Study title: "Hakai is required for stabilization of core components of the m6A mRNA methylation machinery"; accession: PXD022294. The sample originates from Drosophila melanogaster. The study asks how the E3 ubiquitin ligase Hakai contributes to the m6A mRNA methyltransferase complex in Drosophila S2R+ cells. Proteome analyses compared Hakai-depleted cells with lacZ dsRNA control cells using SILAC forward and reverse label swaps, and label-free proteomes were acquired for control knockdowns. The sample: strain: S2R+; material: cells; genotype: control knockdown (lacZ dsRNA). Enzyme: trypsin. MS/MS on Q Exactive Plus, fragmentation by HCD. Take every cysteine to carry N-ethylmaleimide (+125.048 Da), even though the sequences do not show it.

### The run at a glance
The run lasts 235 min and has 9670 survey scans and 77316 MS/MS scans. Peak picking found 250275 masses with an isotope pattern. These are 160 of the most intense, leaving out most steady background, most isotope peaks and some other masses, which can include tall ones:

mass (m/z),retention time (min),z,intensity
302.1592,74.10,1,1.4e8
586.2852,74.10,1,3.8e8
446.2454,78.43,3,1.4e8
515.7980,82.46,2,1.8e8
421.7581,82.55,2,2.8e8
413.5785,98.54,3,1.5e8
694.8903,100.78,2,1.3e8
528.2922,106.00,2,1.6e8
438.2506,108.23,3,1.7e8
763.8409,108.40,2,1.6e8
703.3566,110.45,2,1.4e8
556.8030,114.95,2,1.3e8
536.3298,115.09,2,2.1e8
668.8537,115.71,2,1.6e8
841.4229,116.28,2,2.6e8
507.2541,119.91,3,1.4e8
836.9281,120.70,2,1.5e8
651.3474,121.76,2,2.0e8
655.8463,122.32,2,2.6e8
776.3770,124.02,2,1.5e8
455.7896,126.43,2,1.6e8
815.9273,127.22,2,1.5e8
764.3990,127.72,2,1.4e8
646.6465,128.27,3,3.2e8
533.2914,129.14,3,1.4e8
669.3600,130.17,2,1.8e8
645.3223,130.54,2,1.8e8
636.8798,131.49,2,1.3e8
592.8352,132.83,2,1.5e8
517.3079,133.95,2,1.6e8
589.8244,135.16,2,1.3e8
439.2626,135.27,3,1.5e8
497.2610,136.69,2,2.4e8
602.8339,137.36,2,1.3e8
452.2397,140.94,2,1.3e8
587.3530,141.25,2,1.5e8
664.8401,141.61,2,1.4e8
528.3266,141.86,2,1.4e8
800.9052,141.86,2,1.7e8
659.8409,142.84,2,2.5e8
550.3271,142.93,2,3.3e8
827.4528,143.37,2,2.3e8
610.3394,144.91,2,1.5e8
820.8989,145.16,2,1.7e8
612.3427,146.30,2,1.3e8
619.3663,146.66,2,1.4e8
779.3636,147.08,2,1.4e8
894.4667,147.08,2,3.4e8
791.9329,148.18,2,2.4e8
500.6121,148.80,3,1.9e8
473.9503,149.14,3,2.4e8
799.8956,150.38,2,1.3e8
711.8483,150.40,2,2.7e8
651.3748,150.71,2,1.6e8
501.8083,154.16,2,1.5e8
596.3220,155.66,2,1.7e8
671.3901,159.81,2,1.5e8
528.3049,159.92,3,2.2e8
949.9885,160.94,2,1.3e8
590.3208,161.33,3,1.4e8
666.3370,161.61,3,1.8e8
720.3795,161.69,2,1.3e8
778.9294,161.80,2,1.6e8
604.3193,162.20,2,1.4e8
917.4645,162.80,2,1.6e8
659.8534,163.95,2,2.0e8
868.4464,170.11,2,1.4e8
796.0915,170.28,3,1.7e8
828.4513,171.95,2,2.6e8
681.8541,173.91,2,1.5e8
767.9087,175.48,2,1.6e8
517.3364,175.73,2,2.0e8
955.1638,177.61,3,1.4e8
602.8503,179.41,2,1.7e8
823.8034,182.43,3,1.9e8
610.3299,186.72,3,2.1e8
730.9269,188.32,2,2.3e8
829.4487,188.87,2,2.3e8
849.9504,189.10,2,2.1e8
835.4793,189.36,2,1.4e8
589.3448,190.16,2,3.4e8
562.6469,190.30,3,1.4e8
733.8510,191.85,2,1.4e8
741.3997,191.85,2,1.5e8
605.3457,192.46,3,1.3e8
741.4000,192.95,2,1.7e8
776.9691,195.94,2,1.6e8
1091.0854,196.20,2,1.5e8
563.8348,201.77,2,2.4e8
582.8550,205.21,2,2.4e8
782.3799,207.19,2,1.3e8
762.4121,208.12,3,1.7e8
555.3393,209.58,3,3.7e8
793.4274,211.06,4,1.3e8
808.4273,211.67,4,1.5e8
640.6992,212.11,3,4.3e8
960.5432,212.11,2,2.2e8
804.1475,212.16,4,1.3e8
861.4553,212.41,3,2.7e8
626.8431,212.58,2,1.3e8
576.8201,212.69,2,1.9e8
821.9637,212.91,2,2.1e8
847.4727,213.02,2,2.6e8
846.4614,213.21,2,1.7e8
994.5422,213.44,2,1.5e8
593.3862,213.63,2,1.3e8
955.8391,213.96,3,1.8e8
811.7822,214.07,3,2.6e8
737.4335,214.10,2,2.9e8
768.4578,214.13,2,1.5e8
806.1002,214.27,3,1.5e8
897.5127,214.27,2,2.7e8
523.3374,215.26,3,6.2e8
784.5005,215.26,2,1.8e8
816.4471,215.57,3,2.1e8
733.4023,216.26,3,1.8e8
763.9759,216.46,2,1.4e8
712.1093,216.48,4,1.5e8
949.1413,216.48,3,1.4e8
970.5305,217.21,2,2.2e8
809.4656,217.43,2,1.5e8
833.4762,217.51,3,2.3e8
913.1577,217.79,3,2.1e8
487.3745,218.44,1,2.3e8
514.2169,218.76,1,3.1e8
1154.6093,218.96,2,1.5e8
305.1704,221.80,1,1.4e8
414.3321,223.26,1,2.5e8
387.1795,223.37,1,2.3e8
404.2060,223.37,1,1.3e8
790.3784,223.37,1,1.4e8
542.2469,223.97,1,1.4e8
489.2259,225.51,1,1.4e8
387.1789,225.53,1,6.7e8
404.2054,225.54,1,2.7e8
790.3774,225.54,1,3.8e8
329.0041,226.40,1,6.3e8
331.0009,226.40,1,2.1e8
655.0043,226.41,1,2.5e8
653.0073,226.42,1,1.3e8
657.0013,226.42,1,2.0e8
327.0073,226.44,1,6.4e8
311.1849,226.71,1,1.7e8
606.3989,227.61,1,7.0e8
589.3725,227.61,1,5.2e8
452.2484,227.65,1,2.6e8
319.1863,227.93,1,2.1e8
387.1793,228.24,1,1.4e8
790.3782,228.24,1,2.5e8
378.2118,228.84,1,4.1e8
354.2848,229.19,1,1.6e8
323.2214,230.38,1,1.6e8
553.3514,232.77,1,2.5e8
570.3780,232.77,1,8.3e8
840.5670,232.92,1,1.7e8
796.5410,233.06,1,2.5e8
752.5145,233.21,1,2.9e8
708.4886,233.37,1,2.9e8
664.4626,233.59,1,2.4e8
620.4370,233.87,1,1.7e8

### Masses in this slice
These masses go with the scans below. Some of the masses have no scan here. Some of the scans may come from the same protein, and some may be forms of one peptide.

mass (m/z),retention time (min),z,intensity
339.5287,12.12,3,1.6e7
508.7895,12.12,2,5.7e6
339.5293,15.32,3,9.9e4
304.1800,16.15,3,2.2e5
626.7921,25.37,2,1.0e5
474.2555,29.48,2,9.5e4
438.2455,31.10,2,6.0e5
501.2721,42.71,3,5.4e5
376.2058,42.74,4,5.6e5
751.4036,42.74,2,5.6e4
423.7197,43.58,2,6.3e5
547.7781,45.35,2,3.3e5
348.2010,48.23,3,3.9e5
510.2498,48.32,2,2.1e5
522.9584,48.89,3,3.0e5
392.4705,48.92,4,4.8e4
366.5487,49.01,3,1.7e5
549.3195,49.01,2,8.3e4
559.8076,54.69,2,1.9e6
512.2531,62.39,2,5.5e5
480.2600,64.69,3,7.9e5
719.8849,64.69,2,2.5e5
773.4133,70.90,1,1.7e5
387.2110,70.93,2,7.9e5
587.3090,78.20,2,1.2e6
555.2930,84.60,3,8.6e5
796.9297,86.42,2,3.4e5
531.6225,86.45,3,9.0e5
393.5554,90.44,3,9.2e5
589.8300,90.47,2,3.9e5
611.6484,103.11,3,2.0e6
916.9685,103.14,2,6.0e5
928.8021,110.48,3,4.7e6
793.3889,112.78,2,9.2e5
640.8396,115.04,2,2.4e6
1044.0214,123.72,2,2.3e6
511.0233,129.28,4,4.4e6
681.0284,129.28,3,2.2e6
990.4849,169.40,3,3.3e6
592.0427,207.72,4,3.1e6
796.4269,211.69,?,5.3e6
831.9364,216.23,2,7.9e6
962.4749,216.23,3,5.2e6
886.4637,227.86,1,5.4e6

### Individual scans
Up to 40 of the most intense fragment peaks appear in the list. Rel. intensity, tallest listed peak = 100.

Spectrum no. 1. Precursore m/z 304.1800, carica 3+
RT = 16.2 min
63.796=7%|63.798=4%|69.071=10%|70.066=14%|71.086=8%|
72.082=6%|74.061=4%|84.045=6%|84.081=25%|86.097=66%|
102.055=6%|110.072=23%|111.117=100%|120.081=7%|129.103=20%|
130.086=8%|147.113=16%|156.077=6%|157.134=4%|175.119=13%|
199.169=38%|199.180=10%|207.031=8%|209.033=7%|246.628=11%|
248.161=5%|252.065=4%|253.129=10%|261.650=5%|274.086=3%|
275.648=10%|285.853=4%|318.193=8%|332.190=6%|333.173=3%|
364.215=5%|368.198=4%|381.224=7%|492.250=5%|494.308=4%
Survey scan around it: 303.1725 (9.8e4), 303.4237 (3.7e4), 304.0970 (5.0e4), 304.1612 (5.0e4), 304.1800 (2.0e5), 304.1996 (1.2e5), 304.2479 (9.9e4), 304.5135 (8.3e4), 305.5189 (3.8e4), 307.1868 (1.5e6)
Annotated peaks:
147.11  y1+
74.06  y1++
248.16  y2+
275.65  b4++
332.19  b5++
129.10  y1-H2O+
130.09  y1-NH3+
84.08  immonium K-NH3
86.10  immonium L/I
110.07  immonium H
120.08  immonium F
What it could be:
* HKFHITK [90%]
Protein: CCR4-NOT transcription complex subunit 3 (Not3, Q7K126)

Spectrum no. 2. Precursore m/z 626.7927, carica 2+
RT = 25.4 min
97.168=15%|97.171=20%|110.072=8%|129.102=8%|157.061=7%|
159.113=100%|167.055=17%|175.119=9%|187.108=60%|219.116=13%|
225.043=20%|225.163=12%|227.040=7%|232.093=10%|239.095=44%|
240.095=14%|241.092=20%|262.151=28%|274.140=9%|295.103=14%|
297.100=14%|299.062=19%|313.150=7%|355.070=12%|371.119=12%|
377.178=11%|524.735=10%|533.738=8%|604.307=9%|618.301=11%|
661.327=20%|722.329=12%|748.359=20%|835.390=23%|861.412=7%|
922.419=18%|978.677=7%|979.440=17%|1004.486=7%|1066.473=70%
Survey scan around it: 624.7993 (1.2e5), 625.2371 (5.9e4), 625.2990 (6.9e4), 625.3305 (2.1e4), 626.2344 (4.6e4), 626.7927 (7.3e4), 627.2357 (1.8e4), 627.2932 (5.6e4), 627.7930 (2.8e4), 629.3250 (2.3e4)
Annotated peaks:
175.12  y1+
262.15  y2+
377.18  y3+
604.31  y5+
661.33  y6+
748.36  y7+
835.39  y8+
922.42  y9+
979.44  y10+
1066.47  y11+
533.74  y11++
187.11  b2+
274.14  b3+
524.74  y11-H2O++
313.15  b4-H2O+
159.11  a2+
232.09  int SGS
What it could be:
* SVSGSSSGNIDSR [99%]
Protein: Protein phosphatase Slingshot (ssh, Q6NN85)

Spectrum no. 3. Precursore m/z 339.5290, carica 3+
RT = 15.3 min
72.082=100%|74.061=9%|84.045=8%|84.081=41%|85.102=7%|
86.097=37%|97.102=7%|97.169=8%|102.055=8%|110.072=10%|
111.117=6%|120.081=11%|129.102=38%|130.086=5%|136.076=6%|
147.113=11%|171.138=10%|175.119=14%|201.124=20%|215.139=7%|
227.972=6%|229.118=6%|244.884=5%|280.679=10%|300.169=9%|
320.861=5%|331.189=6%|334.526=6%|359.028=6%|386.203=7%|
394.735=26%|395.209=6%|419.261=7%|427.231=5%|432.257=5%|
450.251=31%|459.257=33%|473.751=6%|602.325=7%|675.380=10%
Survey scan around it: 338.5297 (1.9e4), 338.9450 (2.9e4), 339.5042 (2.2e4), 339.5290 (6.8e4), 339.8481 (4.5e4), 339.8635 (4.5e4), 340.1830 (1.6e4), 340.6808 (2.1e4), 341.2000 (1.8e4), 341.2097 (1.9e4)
Annotated peaks:
147.11  y1+
74.06  y1++
432.26  y3+
280.68  y4++
675.38  y5+
394.74  y6++
459.26  y7++
229.12  b2+
129.10  y1-H2O+
130.09  y1-NH3+
450.25  y7-H2O++
201.12  a2+
72.08  immonium V
84.05  immonium E-H2O
84.08  immonium K-NH3
86.10  immonium L/I
102.06  immonium E
What it could be:
* VELDKERK [99%]
Protein: Mushroom body defect, isoform H (mud, Q8IR55)

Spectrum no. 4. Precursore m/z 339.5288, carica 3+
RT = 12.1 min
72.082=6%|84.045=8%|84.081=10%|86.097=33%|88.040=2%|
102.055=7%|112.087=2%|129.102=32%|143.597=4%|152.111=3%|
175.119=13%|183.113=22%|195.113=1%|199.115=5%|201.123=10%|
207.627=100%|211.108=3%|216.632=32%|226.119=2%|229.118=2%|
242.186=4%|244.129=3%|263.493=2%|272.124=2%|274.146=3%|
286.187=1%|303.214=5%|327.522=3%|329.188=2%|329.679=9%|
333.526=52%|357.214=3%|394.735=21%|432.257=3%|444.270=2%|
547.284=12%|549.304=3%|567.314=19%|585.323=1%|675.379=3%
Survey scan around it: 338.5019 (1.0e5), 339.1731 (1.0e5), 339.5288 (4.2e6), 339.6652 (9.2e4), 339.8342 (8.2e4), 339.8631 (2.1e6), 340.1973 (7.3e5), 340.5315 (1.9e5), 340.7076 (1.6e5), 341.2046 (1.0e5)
Annotated peaks:
303.21  y2+
152.11  y2++
432.26  y3+
216.63  y3++
675.38  y5+
394.74  y6++
263.49  y6+++
229.12  b2+
585.32  b5+
129.10  y1-H2O+
286.19  y2-NH3+
143.60  y2-NH3++
207.63  y3-H2O++
329.19  y5-H2O++
329.68  y5-NH3++
211.11  b2-H2O+
567.31  b5-H2O+
201.12  a2+
333.53  precursor-H2O+++
244.13  int DK
357.21  int LDK
72.08  immonium V
84.05  immonium E-H2O
84.08  immonium K-NH3
86.10  immonium L/I
88.04  immonium D
102.06  immonium E
112.09  immonium R-NH3
What it could be:
* VELDKERK [40%]
* VELKDERK [30%]
These differ by one swap of neighbours.
Protein: Mushroom body defect, isoform H (mud, Q8IR55), if the peptide is right

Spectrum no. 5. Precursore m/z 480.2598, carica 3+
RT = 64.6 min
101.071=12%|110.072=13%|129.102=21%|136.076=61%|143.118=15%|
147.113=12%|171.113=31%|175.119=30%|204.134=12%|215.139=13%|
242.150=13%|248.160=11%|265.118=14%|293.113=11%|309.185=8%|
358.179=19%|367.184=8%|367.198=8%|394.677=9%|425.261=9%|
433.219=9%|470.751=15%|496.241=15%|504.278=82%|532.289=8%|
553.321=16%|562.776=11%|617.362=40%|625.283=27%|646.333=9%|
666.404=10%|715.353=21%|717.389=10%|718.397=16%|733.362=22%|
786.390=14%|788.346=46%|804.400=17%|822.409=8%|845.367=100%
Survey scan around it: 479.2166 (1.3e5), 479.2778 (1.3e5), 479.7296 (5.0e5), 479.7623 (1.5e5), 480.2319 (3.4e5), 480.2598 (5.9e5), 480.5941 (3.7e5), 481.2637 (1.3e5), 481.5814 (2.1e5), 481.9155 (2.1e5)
Annotated peaks:
147.11  y1+
248.16  y2+
504.28  y5+
617.36  y6+
309.19  y6++
822.41  b8+
129.10  y1-H2O+
433.22  b4-H2O+
646.33  b6-H2O+
733.36  b7-H2O+
367.18  b7-H2O++
804.40  b8-H2O+
215.14  a2+
242.15  int AIG
101.07  immonium Q
110.07  immonium H
What it could be:
* ELAHVNSAIGAQTK [90%]
Protein: Mushroom body defect, isoform H (mud, Q8IR55)
Probably co-isolated: LGYEEYGK, charge 2, m/z 479.73; its peaks: b2+ 171.11, y2+ 204.13, y3+ 367.20, y4+ 496.24, y5+ 625.28, y6+ 788.35, y7+ 845.37

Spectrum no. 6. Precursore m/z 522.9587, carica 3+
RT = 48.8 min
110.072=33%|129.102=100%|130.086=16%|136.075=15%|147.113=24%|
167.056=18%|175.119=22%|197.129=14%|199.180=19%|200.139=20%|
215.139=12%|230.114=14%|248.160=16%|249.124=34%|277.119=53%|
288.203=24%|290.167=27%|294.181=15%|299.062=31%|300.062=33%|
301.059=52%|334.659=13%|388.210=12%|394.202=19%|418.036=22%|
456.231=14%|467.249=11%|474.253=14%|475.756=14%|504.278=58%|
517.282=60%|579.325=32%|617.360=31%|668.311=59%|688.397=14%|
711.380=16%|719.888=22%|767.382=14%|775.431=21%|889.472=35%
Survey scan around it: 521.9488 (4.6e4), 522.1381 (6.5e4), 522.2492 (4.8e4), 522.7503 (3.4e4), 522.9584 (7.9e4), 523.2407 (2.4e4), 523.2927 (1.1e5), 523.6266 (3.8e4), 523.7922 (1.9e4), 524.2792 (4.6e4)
Relative to scan 5, the neutral mass is about 128.10 Da heavier. The peaks in common include that scan's y1+, y2+, y5+ and y6+.
Annotated peaks:
147.11  y1+
248.16  y2+
504.28  y5+
617.36  y6+
688.40  y7+
775.43  y8+
889.47  y9+
719.89  y14++
579.33  b5+
290.17  b5++
475.76  b9++
129.10  y1-H2O+
130.09  y1-NH3+
711.38  y14-NH3++
388.21  b7-NH3++
517.28  precursor-NH3+++
230.11  int QT
110.07  immonium H
What it could be:
* KELAHVNSAIGAQTK [99%]
Protein: Mushroom body defect, isoform H (mud, Q8IR55)

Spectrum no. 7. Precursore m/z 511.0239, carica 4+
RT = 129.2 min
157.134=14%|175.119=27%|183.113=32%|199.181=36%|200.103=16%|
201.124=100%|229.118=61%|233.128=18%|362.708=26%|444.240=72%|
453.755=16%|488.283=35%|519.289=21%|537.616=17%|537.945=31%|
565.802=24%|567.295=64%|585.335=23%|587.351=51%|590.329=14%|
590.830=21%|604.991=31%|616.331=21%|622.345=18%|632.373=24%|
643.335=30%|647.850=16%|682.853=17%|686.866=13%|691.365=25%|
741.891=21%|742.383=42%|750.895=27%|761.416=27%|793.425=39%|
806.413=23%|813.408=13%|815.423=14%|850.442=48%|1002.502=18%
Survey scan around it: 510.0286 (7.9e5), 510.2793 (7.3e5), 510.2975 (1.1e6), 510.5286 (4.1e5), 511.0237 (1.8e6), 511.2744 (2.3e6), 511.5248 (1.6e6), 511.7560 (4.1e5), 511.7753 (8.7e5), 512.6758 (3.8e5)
Annotated peaks:
175.12  y1+
488.28  y4+
587.35  y5+
362.71  y6++
444.24  y7++
1002.50  y8+
565.80  y9++
622.35  y10++
686.87  y11++
750.90  y12++
850.44  y14++
567.30  y14+++
604.99  y15+++
643.34  y16+++
229.12  b2+
741.89  y12-H2O++
742.38  y12-NH3++
806.41  y13-NH3++
201.12  a2+
200.10  int AQ
What it could be:
* LDIAQQEIKDYHVEAIR [99%]
Protein: Mushroom body defect, isoform H (mud, Q8IR55)

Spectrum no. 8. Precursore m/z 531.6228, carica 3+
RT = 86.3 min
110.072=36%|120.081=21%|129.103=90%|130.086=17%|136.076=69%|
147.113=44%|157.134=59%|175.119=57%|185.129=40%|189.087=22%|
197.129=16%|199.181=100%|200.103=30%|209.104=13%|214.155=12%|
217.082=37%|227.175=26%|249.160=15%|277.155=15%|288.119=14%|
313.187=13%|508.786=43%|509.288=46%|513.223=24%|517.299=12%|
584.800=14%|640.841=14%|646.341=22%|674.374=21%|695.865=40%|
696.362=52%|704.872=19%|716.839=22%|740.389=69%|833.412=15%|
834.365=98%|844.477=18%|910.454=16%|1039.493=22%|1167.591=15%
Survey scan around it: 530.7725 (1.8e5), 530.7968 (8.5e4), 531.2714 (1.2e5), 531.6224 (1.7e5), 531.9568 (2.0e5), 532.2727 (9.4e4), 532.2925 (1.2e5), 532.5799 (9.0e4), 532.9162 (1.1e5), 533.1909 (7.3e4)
Annotated peaks:
147.11  y1+
517.30  y4+
646.34  y5+
910.45  y7+
1039.49  y8+
1167.59  y9+
640.84  y10++
704.87  y11++
740.39  y12++
185.13  b2+
313.19  b3+
129.10  y1-H2O+
130.09  y1-NH3+
695.87  y11-H2O++
696.36  y11-NH3++
157.13  a2+
136.08  immonium Y
What it could be:
* IAQIKETYEEQIK [99%]
Protein: Mushroom body defect, isoform H (mud, Q8IR55)

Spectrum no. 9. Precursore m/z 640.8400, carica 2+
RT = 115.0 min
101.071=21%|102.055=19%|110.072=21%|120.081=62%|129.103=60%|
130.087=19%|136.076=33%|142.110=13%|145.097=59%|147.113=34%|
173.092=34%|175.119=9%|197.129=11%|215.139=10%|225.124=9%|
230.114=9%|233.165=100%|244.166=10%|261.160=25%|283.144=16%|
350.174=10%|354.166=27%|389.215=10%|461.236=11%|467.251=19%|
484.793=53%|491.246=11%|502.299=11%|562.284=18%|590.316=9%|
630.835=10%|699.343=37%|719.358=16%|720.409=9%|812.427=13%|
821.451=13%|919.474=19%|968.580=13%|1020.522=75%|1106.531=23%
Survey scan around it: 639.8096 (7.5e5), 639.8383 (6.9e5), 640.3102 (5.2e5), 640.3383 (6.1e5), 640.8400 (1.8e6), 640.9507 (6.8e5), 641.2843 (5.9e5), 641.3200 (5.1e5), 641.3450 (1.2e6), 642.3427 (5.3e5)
Annotated peaks:
147.11  y1+
491.25  y4+
590.32  y5+
719.36  y6+
919.47  y8+
1020.52  y9+
261.16  b2+
129.10  y1-H2O+
130.09  y1-NH3+
233.17  a2+
102.06  immonium E
120.08  immonium F
What it could be:
* FITSLEVNTEK [99%]
Protein: Mushroom body defect, isoform H (mud, Q8IR55)

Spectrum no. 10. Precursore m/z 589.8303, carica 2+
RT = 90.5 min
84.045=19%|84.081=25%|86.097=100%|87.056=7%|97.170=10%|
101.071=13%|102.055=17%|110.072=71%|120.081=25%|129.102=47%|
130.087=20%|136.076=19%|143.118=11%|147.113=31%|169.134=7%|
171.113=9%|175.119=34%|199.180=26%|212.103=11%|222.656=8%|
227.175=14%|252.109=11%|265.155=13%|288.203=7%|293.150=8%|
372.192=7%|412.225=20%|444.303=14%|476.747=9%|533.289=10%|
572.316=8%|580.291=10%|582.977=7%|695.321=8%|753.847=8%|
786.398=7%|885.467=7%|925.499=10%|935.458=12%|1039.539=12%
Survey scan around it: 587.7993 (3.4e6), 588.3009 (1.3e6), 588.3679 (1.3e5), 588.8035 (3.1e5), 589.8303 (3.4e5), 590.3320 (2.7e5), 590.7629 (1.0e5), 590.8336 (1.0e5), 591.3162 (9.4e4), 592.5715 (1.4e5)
Annotated peaks:
175.12  y1+
288.20  y2+
444.30  y3+
412.23  y6++
476.75  y7++
533.29  y8++
227.18  b2+
935.46  y7-NH3+
199.18  a2+
84.05  immonium E-H2O
86.10  immonium L/I
102.06  immonium E
136.08  immonium Y
What it could be:
* LLEYTDRIR [99%]
Protein: Mushroom body defect, isoform H (mud, Q8IR55)

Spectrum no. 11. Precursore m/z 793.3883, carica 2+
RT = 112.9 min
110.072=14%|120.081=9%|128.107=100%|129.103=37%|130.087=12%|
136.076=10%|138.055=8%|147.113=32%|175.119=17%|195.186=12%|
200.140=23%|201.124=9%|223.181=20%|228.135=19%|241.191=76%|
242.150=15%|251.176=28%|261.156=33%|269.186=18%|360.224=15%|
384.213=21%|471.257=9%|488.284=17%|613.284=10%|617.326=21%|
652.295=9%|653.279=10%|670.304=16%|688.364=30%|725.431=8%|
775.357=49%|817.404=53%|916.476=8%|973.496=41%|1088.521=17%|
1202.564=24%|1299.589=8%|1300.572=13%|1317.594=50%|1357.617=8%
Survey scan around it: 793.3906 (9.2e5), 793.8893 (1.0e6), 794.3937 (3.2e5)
Annotated peaks:
147.11  y1+
261.16  y2+
360.22  y3+
488.28  y4+
617.33  y5+
688.36  y6+
817.40  y7+
916.48  y8+
973.50  y9+
1088.52  y10+
1202.56  y11+
1317.59  y12+
269.19  b2+
384.21  b3+
613.28  b5+
670.30  b6+
129.10  y1-H2O+
130.09  y1-NH3+
471.26  y4-NH3+
1299.59  y12-H2O+
1300.57  y12-NH3+
251.18  b2-H2O+
652.30  b6-H2O+
653.28  b6-NH3+
128.11  a1+
241.19  a2+
200.14  int QV-CO
228.14  int QV
What it could be:
* [Acetyl]-LLDNDGVEAEQVNK [65%]
Protein: CCR4-NOT transcription complex subunit 3 (Not3, Q7K126), if the peptide is right

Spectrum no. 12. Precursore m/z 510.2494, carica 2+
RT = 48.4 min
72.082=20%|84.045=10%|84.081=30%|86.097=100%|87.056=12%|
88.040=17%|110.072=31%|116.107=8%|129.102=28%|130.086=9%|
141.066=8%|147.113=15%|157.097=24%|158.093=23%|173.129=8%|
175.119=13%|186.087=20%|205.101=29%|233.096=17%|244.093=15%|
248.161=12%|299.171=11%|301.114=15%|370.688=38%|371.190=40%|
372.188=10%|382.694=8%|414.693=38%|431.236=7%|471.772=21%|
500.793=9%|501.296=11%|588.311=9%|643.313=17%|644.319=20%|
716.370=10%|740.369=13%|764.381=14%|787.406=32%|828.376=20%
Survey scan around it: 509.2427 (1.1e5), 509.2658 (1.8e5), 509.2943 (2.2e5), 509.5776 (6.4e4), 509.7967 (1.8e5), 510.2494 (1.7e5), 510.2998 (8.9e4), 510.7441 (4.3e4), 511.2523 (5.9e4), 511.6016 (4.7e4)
Annotated peaks:
175.12  y1+
588.31  y5+
716.37  y6+
787.41  y7+
233.10  b2+
158.09  y1-NH3+
205.10  a2+
299.17  int AIN
84.05  immonium Q-NH3
86.10  immonium L/I
87.06  immonium N
88.04  immonium D
What it could be:
* TMAQDAINR [75%]
Protein: CCR4-NOT transcription complex subunit 3 (Not3, Q7K126), if the peptide is right

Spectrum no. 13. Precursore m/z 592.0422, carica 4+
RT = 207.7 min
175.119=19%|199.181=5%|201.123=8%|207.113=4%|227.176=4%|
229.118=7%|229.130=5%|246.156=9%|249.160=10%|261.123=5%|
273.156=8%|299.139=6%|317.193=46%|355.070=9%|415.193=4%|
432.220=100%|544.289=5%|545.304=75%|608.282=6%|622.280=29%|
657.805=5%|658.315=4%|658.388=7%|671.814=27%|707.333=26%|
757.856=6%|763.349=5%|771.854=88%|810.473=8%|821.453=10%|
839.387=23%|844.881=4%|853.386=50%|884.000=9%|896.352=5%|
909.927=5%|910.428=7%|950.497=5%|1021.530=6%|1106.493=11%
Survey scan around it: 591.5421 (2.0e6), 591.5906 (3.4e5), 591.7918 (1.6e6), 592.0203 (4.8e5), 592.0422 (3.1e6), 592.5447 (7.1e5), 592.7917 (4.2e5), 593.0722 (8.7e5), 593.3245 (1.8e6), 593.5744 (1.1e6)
Annotated peaks:
175.12  y1+
432.22  y3+
545.30  y4+
273.16  y4++
658.39  y5+
415.19  y3-NH3+
What it could be:
* LNGCEMPPPSTPKTELLEQR [60%]
Protein: Mushroom body defect, isoform H (mud, Q8IR55), if the peptide is right

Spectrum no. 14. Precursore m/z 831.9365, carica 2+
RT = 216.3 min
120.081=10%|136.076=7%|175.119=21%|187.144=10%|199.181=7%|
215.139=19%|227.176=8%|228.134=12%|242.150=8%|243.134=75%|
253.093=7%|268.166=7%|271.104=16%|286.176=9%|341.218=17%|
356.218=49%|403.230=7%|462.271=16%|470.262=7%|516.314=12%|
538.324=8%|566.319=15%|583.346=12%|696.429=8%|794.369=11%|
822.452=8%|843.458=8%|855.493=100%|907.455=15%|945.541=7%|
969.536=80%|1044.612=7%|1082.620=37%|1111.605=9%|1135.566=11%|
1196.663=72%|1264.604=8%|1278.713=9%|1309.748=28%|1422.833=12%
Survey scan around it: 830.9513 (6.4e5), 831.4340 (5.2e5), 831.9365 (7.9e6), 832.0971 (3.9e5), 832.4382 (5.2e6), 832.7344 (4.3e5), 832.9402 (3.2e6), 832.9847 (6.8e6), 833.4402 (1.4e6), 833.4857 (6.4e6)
Annotated peaks:
175.12  y1+
794.37  y6+
907.46  y7+
1135.57  y9+
1264.60  y10+
286.18  b3+
843.46  y7-CH4SO+
268.17  b3-H2O+
What it could be:
* LATLEDIIETLEM[Oxidation]R [90%]
Protein: Mushroom body defect, isoform H (mud, Q8IR55)

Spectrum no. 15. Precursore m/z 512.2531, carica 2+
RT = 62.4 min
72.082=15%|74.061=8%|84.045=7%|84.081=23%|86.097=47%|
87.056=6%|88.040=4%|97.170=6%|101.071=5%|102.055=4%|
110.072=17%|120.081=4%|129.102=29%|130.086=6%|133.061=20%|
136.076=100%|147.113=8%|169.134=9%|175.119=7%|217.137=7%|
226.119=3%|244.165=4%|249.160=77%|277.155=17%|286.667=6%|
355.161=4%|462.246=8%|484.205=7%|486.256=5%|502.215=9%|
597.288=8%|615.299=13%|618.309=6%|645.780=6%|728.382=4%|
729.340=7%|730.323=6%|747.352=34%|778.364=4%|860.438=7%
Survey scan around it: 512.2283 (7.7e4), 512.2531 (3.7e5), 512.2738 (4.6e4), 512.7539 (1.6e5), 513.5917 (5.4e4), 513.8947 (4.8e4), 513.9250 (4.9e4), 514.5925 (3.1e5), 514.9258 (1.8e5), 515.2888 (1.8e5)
Annotated peaks:
133.06  y1+
618.31  y5+
747.35  y6+
860.44  y7+
277.16  b2+
778.36  b6+
486.26  y4-NH3+
729.34  y6-H2O+
730.32  y6-NH3+
249.16  a2+
502.22  int EDKE
84.05  immonium E-H2O
84.08  immonium K-NH3
86.10  immonium L/I
87.06  immonium N
88.04  immonium D
102.06  immonium E
136.08  immonium Y
What it could be:
* YLEDKELN [99%]
Protein: CCR4-NOT transcription complex subunit 3 (Not3, Q7K126)

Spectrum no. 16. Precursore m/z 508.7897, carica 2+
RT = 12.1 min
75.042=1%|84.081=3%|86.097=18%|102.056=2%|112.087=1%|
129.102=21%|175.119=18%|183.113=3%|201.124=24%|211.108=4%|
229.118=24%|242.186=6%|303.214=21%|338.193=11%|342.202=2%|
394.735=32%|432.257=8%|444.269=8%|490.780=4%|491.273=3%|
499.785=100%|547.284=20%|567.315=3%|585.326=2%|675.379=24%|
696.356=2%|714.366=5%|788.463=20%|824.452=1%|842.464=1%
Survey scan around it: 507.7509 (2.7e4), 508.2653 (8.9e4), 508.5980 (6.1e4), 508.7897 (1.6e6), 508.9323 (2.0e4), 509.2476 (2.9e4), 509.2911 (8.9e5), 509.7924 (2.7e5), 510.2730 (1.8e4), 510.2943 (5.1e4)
The same neutral mass as scan 3, at another charge, but 3 min earlier. Shared peaks include that scan's b2+, y3+, y5+ and y6++.
Annotated peaks:
303.21  y2+
432.26  y3+
675.38  y5+
338.19  y5++
788.46  y6+
394.74  y6++
229.12  b2+
342.20  b3+
585.33  b5+
714.37  b6+
129.10  y1-H2O+
211.11  b2-H2O+
567.32  b5-H2O+
696.36  b6-H2O+
201.12  a2+
499.79  precursor-H2O++
84.08  immonium K-NH3
86.10  immonium L/I
102.06  immonium E
112.09  immonium R-NH3
What it could be:
* VELDKERK [80%]
* VELKDERK [10%]
These differ by one swap of neighbours.
Protein: Mushroom body defect, isoform H (mud, Q8IR55), if the peptide is right

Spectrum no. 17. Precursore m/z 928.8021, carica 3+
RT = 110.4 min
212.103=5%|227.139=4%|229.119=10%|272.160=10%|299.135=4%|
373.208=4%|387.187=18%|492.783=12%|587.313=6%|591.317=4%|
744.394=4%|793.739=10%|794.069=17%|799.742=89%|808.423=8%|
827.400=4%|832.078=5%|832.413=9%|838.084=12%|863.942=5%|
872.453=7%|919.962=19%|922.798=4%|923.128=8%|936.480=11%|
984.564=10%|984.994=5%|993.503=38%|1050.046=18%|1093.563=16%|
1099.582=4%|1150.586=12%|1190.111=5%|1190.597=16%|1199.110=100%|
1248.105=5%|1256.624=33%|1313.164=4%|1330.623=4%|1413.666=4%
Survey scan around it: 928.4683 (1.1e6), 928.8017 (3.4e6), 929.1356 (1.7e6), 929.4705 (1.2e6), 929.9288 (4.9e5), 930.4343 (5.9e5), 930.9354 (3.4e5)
Annotated peaks:
587.31  y5+
984.56  y8+
492.78  y8++
1099.58  y9+
744.39  y13++
808.42  y14++
872.45  y15++
936.48  y16++
993.50  y17++
1050.05  y18++
1093.56  y19++
1150.59  y20++
1199.11  y21++
1256.62  y22++
838.08  y22+++
1313.16  y23++
272.16  b3+
387.19  b4+
863.94  y15-NH3++
984.99  y17-NH3++
1190.11  y21-H2O++
1190.60  y21-NH3++
1248.11  y22-NH3++
922.80  precursor-NH3+++
212.10  int PN
229.12  int ID
299.14  int PNS
923.13  precursor-NH3+++ M+1
What it could be:
* SAIDPNSLNQQQTSSIDLRQPQSQK with an M+1 precursor [99%]
Protein: CCR4-NOT transcription complex subunit 3 (Not3, Q7K126)

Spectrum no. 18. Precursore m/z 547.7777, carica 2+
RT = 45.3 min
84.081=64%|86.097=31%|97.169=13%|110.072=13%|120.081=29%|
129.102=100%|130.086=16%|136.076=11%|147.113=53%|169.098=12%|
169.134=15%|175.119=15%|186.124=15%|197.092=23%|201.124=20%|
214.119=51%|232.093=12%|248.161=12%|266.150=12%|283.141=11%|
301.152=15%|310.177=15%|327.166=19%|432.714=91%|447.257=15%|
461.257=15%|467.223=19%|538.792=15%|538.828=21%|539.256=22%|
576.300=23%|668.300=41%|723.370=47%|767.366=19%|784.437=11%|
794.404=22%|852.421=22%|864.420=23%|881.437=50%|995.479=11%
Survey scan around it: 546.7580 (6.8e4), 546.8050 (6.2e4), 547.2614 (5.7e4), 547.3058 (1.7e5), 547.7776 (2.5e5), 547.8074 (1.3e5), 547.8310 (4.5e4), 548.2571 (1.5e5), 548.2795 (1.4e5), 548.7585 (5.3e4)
Annotated peaks:
147.11  y1+
248.16  y2+
447.26  y4+
576.30  y5+
723.37  y6+
794.40  y7+
881.44  y8+
995.48  y9+
214.12  b2+
301.15  b3+
129.10  y1-H2O+
130.09  y1-NH3+
197.09  b2-NH3+
283.14  b3-H2O+
186.12  a2+
84.08  immonium K-NH3
120.08  immonium F
What it could be:
* VNSAFEAQTK [99%]
Protein: Mushroom body defect, isoform H (mud, Q8IR55)
Probably co-isolated: SGSPVEYSGGR, charge 2, m/z 548.26; its peaks: y1+ 175.12, b3+ 232.09, y5+ 539.26, y6+ 668.30, y7+ 767.37, y8+ 864.42

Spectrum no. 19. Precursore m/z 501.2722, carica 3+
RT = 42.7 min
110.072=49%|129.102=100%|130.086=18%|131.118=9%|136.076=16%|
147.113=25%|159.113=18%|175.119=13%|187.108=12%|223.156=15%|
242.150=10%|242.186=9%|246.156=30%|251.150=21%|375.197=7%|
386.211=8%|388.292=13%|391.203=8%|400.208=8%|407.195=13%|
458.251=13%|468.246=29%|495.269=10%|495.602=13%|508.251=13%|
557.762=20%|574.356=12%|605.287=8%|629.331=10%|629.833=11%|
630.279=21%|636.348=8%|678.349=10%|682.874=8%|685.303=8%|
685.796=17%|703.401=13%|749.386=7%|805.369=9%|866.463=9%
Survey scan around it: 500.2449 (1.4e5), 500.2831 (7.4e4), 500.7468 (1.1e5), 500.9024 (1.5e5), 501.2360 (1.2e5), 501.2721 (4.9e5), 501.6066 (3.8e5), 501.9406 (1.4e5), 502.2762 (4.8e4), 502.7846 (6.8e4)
Annotated peaks:
147.11  y1+
388.29  y3+
574.36  y5+
703.40  y6+
866.46  y7+
682.87  y11++
251.15  b2+
508.25  b4+
636.35  b5+
400.21  b6++
557.76  b9++
678.35  b11++
129.10  y1-H2O+
130.09  y1-NH3+
391.20  b6-H2O++
223.16  a2+
495.27  precursor-H2O+++
495.60  precursor-NH3+++
242.15  int LQ
242.19  int LK
110.07  immonium H
136.08  immonium Y
What it could be:
* HLQEKYEADLKK [99%]
Protein: CCR4-NOT transcription complex subunit 3 (Not3, Q7K126)

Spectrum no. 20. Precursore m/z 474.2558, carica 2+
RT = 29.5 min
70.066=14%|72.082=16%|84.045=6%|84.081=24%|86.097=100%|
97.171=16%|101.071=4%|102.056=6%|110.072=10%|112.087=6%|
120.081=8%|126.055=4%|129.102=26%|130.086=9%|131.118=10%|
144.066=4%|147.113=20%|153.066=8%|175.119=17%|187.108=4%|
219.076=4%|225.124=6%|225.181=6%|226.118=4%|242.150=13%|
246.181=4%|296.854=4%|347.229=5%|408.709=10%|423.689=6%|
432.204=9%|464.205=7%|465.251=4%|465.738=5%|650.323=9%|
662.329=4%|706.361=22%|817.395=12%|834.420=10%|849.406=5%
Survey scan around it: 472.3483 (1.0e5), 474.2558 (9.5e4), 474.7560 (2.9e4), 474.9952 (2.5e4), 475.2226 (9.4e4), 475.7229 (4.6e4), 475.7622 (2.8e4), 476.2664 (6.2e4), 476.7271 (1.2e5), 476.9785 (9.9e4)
Annotated peaks:
147.11  y1+
246.18  y2+
347.23  y3+
706.36  y6+
834.42  y7+
242.15  b2+
129.10  y1-H2O+
130.09  y1-NH3+
817.40  y7-NH3+
408.71  y7-H2O++
225.12  b2-NH3+
465.25  precursor-H2O++
465.74  precursor-NH3++
72.08  immonium V
84.05  immonium E-H2O
84.08  immonium K-NH3
86.10  immonium L/I
101.07  immonium Q
102.06  immonium E
What it could be:
* IQETETVK [99%]
Protein: a variant or close relative of Mushroom body defect, isoform H (mud, Q8IR55)

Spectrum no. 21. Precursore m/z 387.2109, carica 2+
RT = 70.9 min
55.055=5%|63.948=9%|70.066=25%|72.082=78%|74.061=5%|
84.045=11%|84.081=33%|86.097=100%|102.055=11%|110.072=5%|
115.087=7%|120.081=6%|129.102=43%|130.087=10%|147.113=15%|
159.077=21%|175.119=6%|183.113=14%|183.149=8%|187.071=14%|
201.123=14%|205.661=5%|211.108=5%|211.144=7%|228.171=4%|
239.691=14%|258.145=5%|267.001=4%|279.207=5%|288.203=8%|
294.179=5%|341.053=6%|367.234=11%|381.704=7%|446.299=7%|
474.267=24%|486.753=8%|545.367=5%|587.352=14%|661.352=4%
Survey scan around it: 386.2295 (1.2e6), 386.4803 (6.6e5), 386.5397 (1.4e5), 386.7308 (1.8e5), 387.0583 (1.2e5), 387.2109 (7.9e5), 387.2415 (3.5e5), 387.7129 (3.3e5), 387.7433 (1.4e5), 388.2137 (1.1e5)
Annotated peaks:
147.11  y1+
474.27  y5+
587.35  y6+
294.18  y6++
187.07  b2+
129.10  y1-H2O+
130.09  y1-NH3+
258.15  y2-NH3+
102.06  a1+
159.08  a2+
84.05  immonium E-H2O
84.08  immonium K-NH3
86.10  immonium L/I
What it could be:
* EGLGAAQK [90%]
Protein: CCR4-NOT transcription complex subunit 3 (Not3, Q7K126)

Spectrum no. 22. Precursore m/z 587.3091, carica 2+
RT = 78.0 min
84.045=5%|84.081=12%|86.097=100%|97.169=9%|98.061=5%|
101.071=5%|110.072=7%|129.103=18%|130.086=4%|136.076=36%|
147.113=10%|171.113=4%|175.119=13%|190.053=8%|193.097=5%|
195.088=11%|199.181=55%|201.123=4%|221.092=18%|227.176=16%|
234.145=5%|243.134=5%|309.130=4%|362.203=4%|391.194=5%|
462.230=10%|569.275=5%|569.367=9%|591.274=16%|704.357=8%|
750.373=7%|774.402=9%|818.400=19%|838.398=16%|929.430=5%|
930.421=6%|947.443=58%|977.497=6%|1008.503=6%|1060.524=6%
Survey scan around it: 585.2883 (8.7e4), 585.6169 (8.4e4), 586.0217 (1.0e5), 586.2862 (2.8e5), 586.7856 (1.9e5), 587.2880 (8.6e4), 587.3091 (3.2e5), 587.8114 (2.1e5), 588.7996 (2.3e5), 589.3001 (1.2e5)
Annotated peaks:
175.12  y1+
391.19  y3+
462.23  y4+
591.27  y5+
704.36  y6+
818.40  y7+
947.44  y8+
1060.52  y9+
227.18  b2+
929.43  y8-H2O+
930.42  y8-NH3+
199.18  a2+
243.13  int IE
84.05  immonium E-H2O
86.10  immonium L/I
What it could be:
* IIENLEASER [99%]
Protein: Mushroom body defect, isoform H (mud, Q8IR55)

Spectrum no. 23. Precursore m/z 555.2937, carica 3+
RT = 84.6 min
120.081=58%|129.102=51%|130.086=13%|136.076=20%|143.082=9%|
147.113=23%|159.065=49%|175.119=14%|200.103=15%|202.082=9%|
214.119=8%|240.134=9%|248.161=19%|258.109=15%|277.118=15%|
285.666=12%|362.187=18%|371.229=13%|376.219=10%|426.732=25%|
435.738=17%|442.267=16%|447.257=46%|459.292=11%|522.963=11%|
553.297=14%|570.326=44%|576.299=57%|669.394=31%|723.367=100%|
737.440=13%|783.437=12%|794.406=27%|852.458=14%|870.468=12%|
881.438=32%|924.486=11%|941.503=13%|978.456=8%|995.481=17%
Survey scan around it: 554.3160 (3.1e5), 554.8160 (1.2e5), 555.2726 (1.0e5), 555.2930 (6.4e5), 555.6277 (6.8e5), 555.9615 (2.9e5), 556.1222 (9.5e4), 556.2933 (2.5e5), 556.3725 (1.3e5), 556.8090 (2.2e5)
Relative to scan 18, the neutral mass is about 569.32 Da heavier. Recurring here: that scan's y1+, y2+, y4+, y5+, y6+, y7+, y8+ and y9+. Moved by the same mass: that scan's b2+ to 783.44 (b7+ here), b3+ to 870.47 (b8+ here).
Annotated peaks:
147.11  y1+
248.16  y2+
376.22  y3+
447.26  y4+
576.30  y5+
723.37  y6+
362.19  y6++
794.41  y7+
881.44  y8+
995.48  y9+
371.23  b3+
442.27  b4+
570.33  b5+
285.67  b5++
669.39  b6+
783.44  b7+
870.47  b8+
435.74  b8++
941.50  b9+
129.10  y1-H2O+
130.09  y1-NH3+
978.46  y9-NH3+
240.13  b2-H2O+
553.30  b5-NH3+
852.46  b8-H2O+
426.73  b8-H2O++
924.49  b9-NH3+
200.10  int AQ
202.08  int NS
214.12  int VN
277.12  int FE
120.08  immonium F
What it could be:
* KELAQVNSAFEAQTK [99%]
Protein: Mushroom body defect, isoform H (mud, Q8IR55)

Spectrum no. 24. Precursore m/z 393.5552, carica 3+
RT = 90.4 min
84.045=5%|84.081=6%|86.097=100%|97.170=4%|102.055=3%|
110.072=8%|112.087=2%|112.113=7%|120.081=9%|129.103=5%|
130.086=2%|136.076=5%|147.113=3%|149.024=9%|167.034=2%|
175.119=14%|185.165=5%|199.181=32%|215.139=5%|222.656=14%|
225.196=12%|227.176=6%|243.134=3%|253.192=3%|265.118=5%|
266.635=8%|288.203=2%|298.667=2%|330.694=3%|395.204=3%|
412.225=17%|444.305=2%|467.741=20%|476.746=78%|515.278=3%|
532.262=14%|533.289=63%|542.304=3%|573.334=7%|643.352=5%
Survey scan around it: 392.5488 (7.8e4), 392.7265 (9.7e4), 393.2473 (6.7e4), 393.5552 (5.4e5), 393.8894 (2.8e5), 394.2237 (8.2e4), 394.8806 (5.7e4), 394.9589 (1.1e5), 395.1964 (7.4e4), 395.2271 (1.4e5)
Same neutral mass as scan 10, at another charge and at about the same time. Recurring here: scan 10's b2+, y1+, y2+, y3+, y6++, y7++ and y8++.
Annotated peaks:
175.12  y1+
288.20  y2+
444.31  y3+
222.66  y3++
330.69  y5++
412.23  y6++
476.75  y7++
533.29  y8++
227.18  b2+
542.30  y4-NH3+
643.35  y5-NH3+
467.74  y7-H2O++
199.18  a2+
215.14  int LE-CO
243.13  int LE
265.12  int YT
84.05  immonium E-H2O
86.10  immonium L/I
102.06  immonium E
112.09  immonium R-NH3
136.08  immonium Y
What it could be:
* LLEYTDRIR [99%]
Protein: Mushroom body defect, isoform H (mud, Q8IR55)

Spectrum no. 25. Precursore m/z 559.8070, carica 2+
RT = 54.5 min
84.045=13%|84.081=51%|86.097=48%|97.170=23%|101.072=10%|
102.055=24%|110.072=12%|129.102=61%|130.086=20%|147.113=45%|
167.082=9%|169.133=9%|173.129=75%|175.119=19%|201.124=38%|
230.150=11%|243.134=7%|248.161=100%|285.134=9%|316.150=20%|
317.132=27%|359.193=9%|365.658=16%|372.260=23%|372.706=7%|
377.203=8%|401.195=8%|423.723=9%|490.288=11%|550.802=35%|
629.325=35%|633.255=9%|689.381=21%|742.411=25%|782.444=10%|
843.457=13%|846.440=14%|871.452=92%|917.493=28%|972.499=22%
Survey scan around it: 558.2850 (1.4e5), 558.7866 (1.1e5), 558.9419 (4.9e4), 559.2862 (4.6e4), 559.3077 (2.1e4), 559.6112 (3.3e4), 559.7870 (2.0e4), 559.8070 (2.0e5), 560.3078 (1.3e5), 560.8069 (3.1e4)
Annotated peaks:
147.11  y1+
248.16  y2+
377.20  y3+
490.29  y4+
629.33  b5+
742.41  b6+
871.45  b7+
972.50  b8+
129.10  y1-H2O+
130.09  y1-NH3+
230.15  y2-H2O+
359.19  y3-H2O+
843.46  a7+
550.80  precursor-H2O++
243.13  int EI
84.05  immonium E-H2O
84.08  immonium K-NH3
86.10  immonium L/I
102.06  immonium E
What it could be:
* RTEIELETK [99%]
Protein: Mushroom body defect, isoform H (mud, Q8IR55)
Probably co-isolated: SIDITTDPKK, charge 2, m/z 559.31; its peaks: b2+ 201.12, b3+ 316.15, y3+ 372.26, y6+ 689.38, y8+ 917.49

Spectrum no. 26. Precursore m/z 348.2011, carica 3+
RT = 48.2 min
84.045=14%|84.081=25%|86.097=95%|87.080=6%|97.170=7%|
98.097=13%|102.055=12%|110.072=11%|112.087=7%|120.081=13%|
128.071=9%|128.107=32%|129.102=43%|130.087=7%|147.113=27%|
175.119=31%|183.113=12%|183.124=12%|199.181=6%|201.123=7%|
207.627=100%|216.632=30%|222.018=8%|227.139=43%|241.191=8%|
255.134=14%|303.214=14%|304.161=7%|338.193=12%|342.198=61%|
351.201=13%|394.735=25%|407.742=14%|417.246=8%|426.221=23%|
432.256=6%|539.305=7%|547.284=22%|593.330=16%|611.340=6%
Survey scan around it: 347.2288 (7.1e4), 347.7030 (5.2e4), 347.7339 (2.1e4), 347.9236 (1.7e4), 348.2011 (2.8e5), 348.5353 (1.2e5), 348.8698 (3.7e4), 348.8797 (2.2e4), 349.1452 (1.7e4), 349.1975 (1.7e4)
Against scan 3, the neutral mass is about 26.02 Da heavier. Recurring here: scan 3's y1+, y3+ and y6++. Shifted by that mass: scan 3's b2+ to 255.13.
Annotated peaks:
147.11  y1+
303.21  y2+
432.26  y3+
216.63  y3++
338.19  y5++
394.74  y6++
255.13  b2+
611.34  b5+
129.10  y1-H2O+
130.09  y1-NH3+
207.63  y3-H2O++
593.33  b5-H2O+
98.10  a1+
227.14  a2+
342.20  precursor-H2O+++
84.05  immonium E-H2O
84.08  immonium K-NH3
86.10  immonium L/I
102.06  immonium E
112.09  immonium R-NH3
What it could be:
* [Delta:H(2)C(2)]-VELDKERK [85%]
* [Delta:H(2)C(2)]-VELKDERK [5%]
These differ by one swap of neighbours.
Protein: Mushroom body defect, isoform H (mud, Q8IR55)

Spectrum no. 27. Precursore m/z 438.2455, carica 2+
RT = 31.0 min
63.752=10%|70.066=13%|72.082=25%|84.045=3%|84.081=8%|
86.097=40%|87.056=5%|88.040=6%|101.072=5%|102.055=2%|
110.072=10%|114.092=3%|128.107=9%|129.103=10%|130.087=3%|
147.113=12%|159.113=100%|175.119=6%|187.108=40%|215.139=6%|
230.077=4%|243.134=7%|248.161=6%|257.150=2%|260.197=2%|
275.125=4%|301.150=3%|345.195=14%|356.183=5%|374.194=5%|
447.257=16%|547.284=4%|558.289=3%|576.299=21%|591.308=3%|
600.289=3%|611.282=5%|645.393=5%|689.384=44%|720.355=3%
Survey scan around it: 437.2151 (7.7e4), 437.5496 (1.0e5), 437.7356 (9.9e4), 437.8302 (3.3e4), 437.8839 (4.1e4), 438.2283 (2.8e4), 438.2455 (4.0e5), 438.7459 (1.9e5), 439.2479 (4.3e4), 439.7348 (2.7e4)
Annotated peaks:
147.11  y1+
248.16  y2+
447.26  y4+
576.30  y5+
689.38  y6+
345.20  y6++
187.11  b2+
129.10  y1-H2O+
130.09  y1-NH3+
558.29  y5-H2O+
159.11  a2+
215.14  int IE-CO
243.13  int IE
301.15  int AQT
72.08  immonium V
84.05  immonium E-H2O
84.08  immonium K-NH3
86.10  immonium L/I
101.07  immonium Q
102.06  immonium E
What it could be:
* SVIEAQTK [99%]
Protein: Mushroom body defect, isoform H (mud, Q8IR55)

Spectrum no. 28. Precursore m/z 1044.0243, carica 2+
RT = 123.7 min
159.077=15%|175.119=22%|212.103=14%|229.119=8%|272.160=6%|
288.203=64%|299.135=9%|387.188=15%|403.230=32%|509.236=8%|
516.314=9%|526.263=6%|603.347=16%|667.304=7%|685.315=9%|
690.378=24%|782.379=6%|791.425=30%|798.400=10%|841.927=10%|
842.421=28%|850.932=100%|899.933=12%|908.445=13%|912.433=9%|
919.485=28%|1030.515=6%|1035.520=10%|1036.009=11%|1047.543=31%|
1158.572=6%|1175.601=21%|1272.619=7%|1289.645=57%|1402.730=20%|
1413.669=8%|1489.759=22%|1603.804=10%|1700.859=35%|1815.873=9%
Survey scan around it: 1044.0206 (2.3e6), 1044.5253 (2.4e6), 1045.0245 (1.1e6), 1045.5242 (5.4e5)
Annotated peaks:
175.12  y1+
288.20  y2+
403.23  y3+
516.31  y4+
603.35  y5+
690.38  y6+
791.43  y7+
919.49  y8+
1047.54  y9+
1175.60  y10+
1289.65  y11+
1402.73  y12+
1489.76  y13+
1603.80  y14+
1700.86  y15+
850.93  y15++
1815.87  y16+
908.45  y16++
159.08  b2+
272.16  b3+
387.19  b4+
685.32  b7+
798.40  b8+
1030.52  y9-NH3+
1158.57  y10-NH3+
1272.62  y11-NH3+
841.93  y15-H2O++
842.42  y15-NH3++
899.93  y16-NH3++
667.30  b7-H2O+
212.10  int PN
229.12  int ID
299.14  int PNS
526.26  int PNSLN
What it could be:
* SAIDPNSLNQQQTSSIDLR [99%]
Protein: CCR4-NOT transcription complex subunit 3 (Not3, Q7K126)

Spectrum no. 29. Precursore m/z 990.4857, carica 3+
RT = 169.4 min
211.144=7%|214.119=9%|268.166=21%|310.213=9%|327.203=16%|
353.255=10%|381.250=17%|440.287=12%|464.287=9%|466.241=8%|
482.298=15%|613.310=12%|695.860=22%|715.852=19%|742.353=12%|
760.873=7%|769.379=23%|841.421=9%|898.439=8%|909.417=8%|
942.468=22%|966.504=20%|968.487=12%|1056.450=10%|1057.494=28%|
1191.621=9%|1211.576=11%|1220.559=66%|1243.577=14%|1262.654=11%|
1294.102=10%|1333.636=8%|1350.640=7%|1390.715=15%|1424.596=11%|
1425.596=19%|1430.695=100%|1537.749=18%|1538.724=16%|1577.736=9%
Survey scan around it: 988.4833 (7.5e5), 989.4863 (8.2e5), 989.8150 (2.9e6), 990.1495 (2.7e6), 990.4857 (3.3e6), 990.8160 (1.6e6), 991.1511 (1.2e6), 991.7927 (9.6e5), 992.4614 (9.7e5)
Annotated peaks:
466.24  y3+
613.31  y4+
742.35  y5+
841.42  y6+
942.47  y7+
1057.49  y8+
1220.56  y9+
1333.64  y10+
1430.70  y11+
715.85  y11++
1577.74  y12+
1243.58  y20++
1294.10  y21++
1350.64  y22++
268.17  b3+
381.25  b4+
482.30  b5+
966.50  b9+
1191.62  b11+
1262.65  b12+
1390.72  b13+
695.86  b13++
1537.75  b14+
769.38  b14++
1211.58  y20-CH4SO++
464.29  b5-H2O+
353.26  a4+
968.49  precursor-CH4SO+++
211.14  int PI
310.21  int PVL
What it could be:
* APVLTPSHYPQAQM[Oxidation]PIYDTVEFYQR with an M+2 precursor [99%]
Protein: CCR4-NOT transcription complex subunit 3 (Not3, Q7K126)

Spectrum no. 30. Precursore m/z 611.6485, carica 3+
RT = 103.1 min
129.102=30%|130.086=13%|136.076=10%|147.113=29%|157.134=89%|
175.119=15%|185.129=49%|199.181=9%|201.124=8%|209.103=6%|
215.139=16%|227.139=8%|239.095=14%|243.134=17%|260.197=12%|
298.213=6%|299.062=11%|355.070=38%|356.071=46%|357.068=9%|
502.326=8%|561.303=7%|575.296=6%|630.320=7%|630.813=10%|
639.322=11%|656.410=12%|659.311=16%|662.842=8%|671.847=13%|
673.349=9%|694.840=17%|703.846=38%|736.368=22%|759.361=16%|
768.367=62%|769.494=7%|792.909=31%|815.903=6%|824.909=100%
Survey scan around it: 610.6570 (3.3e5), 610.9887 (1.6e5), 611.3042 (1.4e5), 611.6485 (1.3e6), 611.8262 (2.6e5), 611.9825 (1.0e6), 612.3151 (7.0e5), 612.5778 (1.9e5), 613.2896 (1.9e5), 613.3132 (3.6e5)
Annotated peaks:
147.11  y1+
260.20  y2+
502.33  y4+
575.30  y9++
639.32  y10++
703.85  y11++
768.37  y12++
824.91  y13++
185.13  b2+
298.21  b3+
129.10  y1-H2O+
130.09  y1-NH3+
630.32  y10-H2O++
630.81  y10-NH3++
671.85  y11-CH4SO++
694.84  y11-H2O++
736.37  y12-CH4SO++
759.36  y12-H2O++
792.91  y13-CH4SO++
815.90  y13-H2O++
157.13  a2+
215.14  int LE-CO
243.13  int LE
What it could be:
* ALLEEQQM[Oxidation]EKDELIK [99%]
Protein: Mushroom body defect, isoform H (mud, Q8IR55)

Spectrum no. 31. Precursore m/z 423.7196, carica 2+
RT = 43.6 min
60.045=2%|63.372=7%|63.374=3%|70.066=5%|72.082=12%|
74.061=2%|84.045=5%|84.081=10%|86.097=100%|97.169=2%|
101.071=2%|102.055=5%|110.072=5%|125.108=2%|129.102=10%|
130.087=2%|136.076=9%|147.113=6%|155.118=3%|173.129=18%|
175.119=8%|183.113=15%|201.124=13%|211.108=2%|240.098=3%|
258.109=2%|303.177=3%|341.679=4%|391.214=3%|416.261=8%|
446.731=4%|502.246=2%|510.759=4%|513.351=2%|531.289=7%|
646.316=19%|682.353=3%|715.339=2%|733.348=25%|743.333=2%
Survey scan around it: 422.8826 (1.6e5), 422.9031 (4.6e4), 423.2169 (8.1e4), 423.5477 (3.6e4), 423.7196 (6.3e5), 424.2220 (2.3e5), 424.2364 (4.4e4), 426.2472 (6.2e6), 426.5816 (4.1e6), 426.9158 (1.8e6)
Annotated peaks:
175.12  y1+
303.18  y2+
416.26  y3+
531.29  y4+
646.32  y5+
733.35  y6+
201.12  b2+
715.34  y6-H2O+
183.11  b2-H2O+
173.13  a2+
60.05  immonium S
84.05  immonium Q-NH3
86.10  immonium L/I
101.07  immonium Q
What it could be:
* LSDDLQR [99%]
Protein: Mushroom body defect, isoform H (mud, Q8IR55)

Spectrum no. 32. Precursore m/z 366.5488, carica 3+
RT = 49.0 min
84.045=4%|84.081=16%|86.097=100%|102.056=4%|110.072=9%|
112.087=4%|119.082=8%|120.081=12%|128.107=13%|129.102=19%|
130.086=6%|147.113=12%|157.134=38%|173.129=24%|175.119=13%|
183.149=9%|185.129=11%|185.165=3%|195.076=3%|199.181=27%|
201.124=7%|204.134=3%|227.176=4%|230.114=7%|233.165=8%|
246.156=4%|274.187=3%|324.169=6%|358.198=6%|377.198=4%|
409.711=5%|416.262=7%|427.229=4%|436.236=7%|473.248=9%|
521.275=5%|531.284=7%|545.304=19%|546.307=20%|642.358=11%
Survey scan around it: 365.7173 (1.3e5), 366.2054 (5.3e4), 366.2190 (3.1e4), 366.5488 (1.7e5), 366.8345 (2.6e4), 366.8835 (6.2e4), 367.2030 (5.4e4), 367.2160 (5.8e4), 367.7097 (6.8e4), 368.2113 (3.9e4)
Annotated peaks:
147.11  y1+
204.13  y2+
642.36  y6+
436.24  y8++
227.18  b2+
129.10  y1-H2O+
130.09  y1-NH3+
377.20  y7-NH3++
427.23  y8-H2O++
199.18  a2+
84.05  immonium Q-NH3
84.08  immonium K-NH3
86.10  immonium L/I
110.07  immonium H
What it could be:
* LITQTSHLGK [90%]
Protein: Protein phosphatase Slingshot (ssh, Q6NN85)

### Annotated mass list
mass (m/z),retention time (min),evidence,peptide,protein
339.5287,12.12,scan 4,VELDKERK (only a guess),"mud, if the peptide is right"
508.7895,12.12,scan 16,VELDKERK (uncertain),"mud, if the peptide is right"
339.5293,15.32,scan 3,VELDKERK,mud
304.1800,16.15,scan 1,HKFHITK,Not3
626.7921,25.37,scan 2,SVSGSSSGNIDSR,ssh
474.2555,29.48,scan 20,IQETETVK,a variant or close relative of mud
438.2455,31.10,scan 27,SVIEAQTK,mud
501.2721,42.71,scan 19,HLQEKYEADLKK,Not3
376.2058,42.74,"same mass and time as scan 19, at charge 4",HLQEKYEADLKK,Not3
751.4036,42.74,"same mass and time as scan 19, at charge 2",HLQEKYEADLKK,Not3
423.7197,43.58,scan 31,LSDDLQR,mud
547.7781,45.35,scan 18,VNSAFEAQTK,mud
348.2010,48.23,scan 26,[Delta:H(2)C(2)]-VELDKERK,mud
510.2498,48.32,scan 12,TMAQDAINR (uncertain),"Not3, if the peptide is right"
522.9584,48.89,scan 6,KELAHVNSAIGAQTK,mud
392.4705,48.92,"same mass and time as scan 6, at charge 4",KELAHVNSAIGAQTK,mud
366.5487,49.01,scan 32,LITQTSHLGK,ssh
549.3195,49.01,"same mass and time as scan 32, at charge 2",LITQTSHLGK,ssh
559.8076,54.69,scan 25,RTEIELETK,mud
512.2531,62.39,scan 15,YLEDKELN,Not3
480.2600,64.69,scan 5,ELAHVNSAIGAQTK,mud
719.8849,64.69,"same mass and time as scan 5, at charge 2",ELAHVNSAIGAQTK,mud
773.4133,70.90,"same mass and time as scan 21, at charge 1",EGLGAAQK,Not3
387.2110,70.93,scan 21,EGLGAAQK,Not3
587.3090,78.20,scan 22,IIENLEASER,mud
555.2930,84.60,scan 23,KELAQVNSAFEAQTK,mud
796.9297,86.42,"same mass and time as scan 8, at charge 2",IAQIKETYEEQIK,mud
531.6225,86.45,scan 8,IAQIKETYEEQIK,mud
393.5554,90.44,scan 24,LLEYTDRIR,mud
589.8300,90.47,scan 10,LLEYTDRIR,mud
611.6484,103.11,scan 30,ALLEEQQM[Oxidation]EKDELIK,mud
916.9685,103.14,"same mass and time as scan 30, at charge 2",ALLEEQQM[Oxidation]EKDELIK,mud
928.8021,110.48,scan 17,SAIDPNSLNQQQTSSIDLRQPQSQK with an M+1 precursor,Not3
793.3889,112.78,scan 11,[Acetyl]-LLDNDGVEAEQVNK (uncertain),"Not3, if the peptide is right"
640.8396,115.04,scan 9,FITSLEVNTEK,mud
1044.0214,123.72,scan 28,SAIDPNSLNQQQTSSIDLR,Not3
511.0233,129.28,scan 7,LDIAQQEIKDYHVEAIR,mud
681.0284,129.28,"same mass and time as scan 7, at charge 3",LDIAQQEIKDYHVEAIR,mud
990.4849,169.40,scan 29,APVLTPSHYPQAQM[Oxidation]PIYDTVEFYQR with an M+2 precursor,Not3
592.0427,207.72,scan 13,LNGCEMPPPSTPKTELLEQR (uncertain),"mud, if the peptide is right"
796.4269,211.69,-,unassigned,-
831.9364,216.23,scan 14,LATLEDIIETLEM[Oxidation]R,mud
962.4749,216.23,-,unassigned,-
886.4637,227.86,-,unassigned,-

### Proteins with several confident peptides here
- Scans 1, 15, 17, 19, 21, 28 and 29: 7 peptides of CCR4-NOT transcription complex subunit 3 (Not3, Q7K126). These scans cover residues 44-55, 111-118, 180-186, 582-606, 732-756 and 837-844 of its 844 residues. Scans 11 and 12 may belong here too.
- Scans 2 and 32: 2 peptides of Protein phosphatase Slingshot (ssh, Q6NN85). These scans cover residues 694-716 of its 1045 residues.
- Scans 3, 5, 6, 7, 8, 9, 10, 14, 18, 20, 22, 23, 24, 25, 26, 27, 30 and 31: 16 peptides of Mushroom body defect, isoform H (mud, Q8IR55) or of its close relatives. Scans 4, 13 and 16 may belong here too.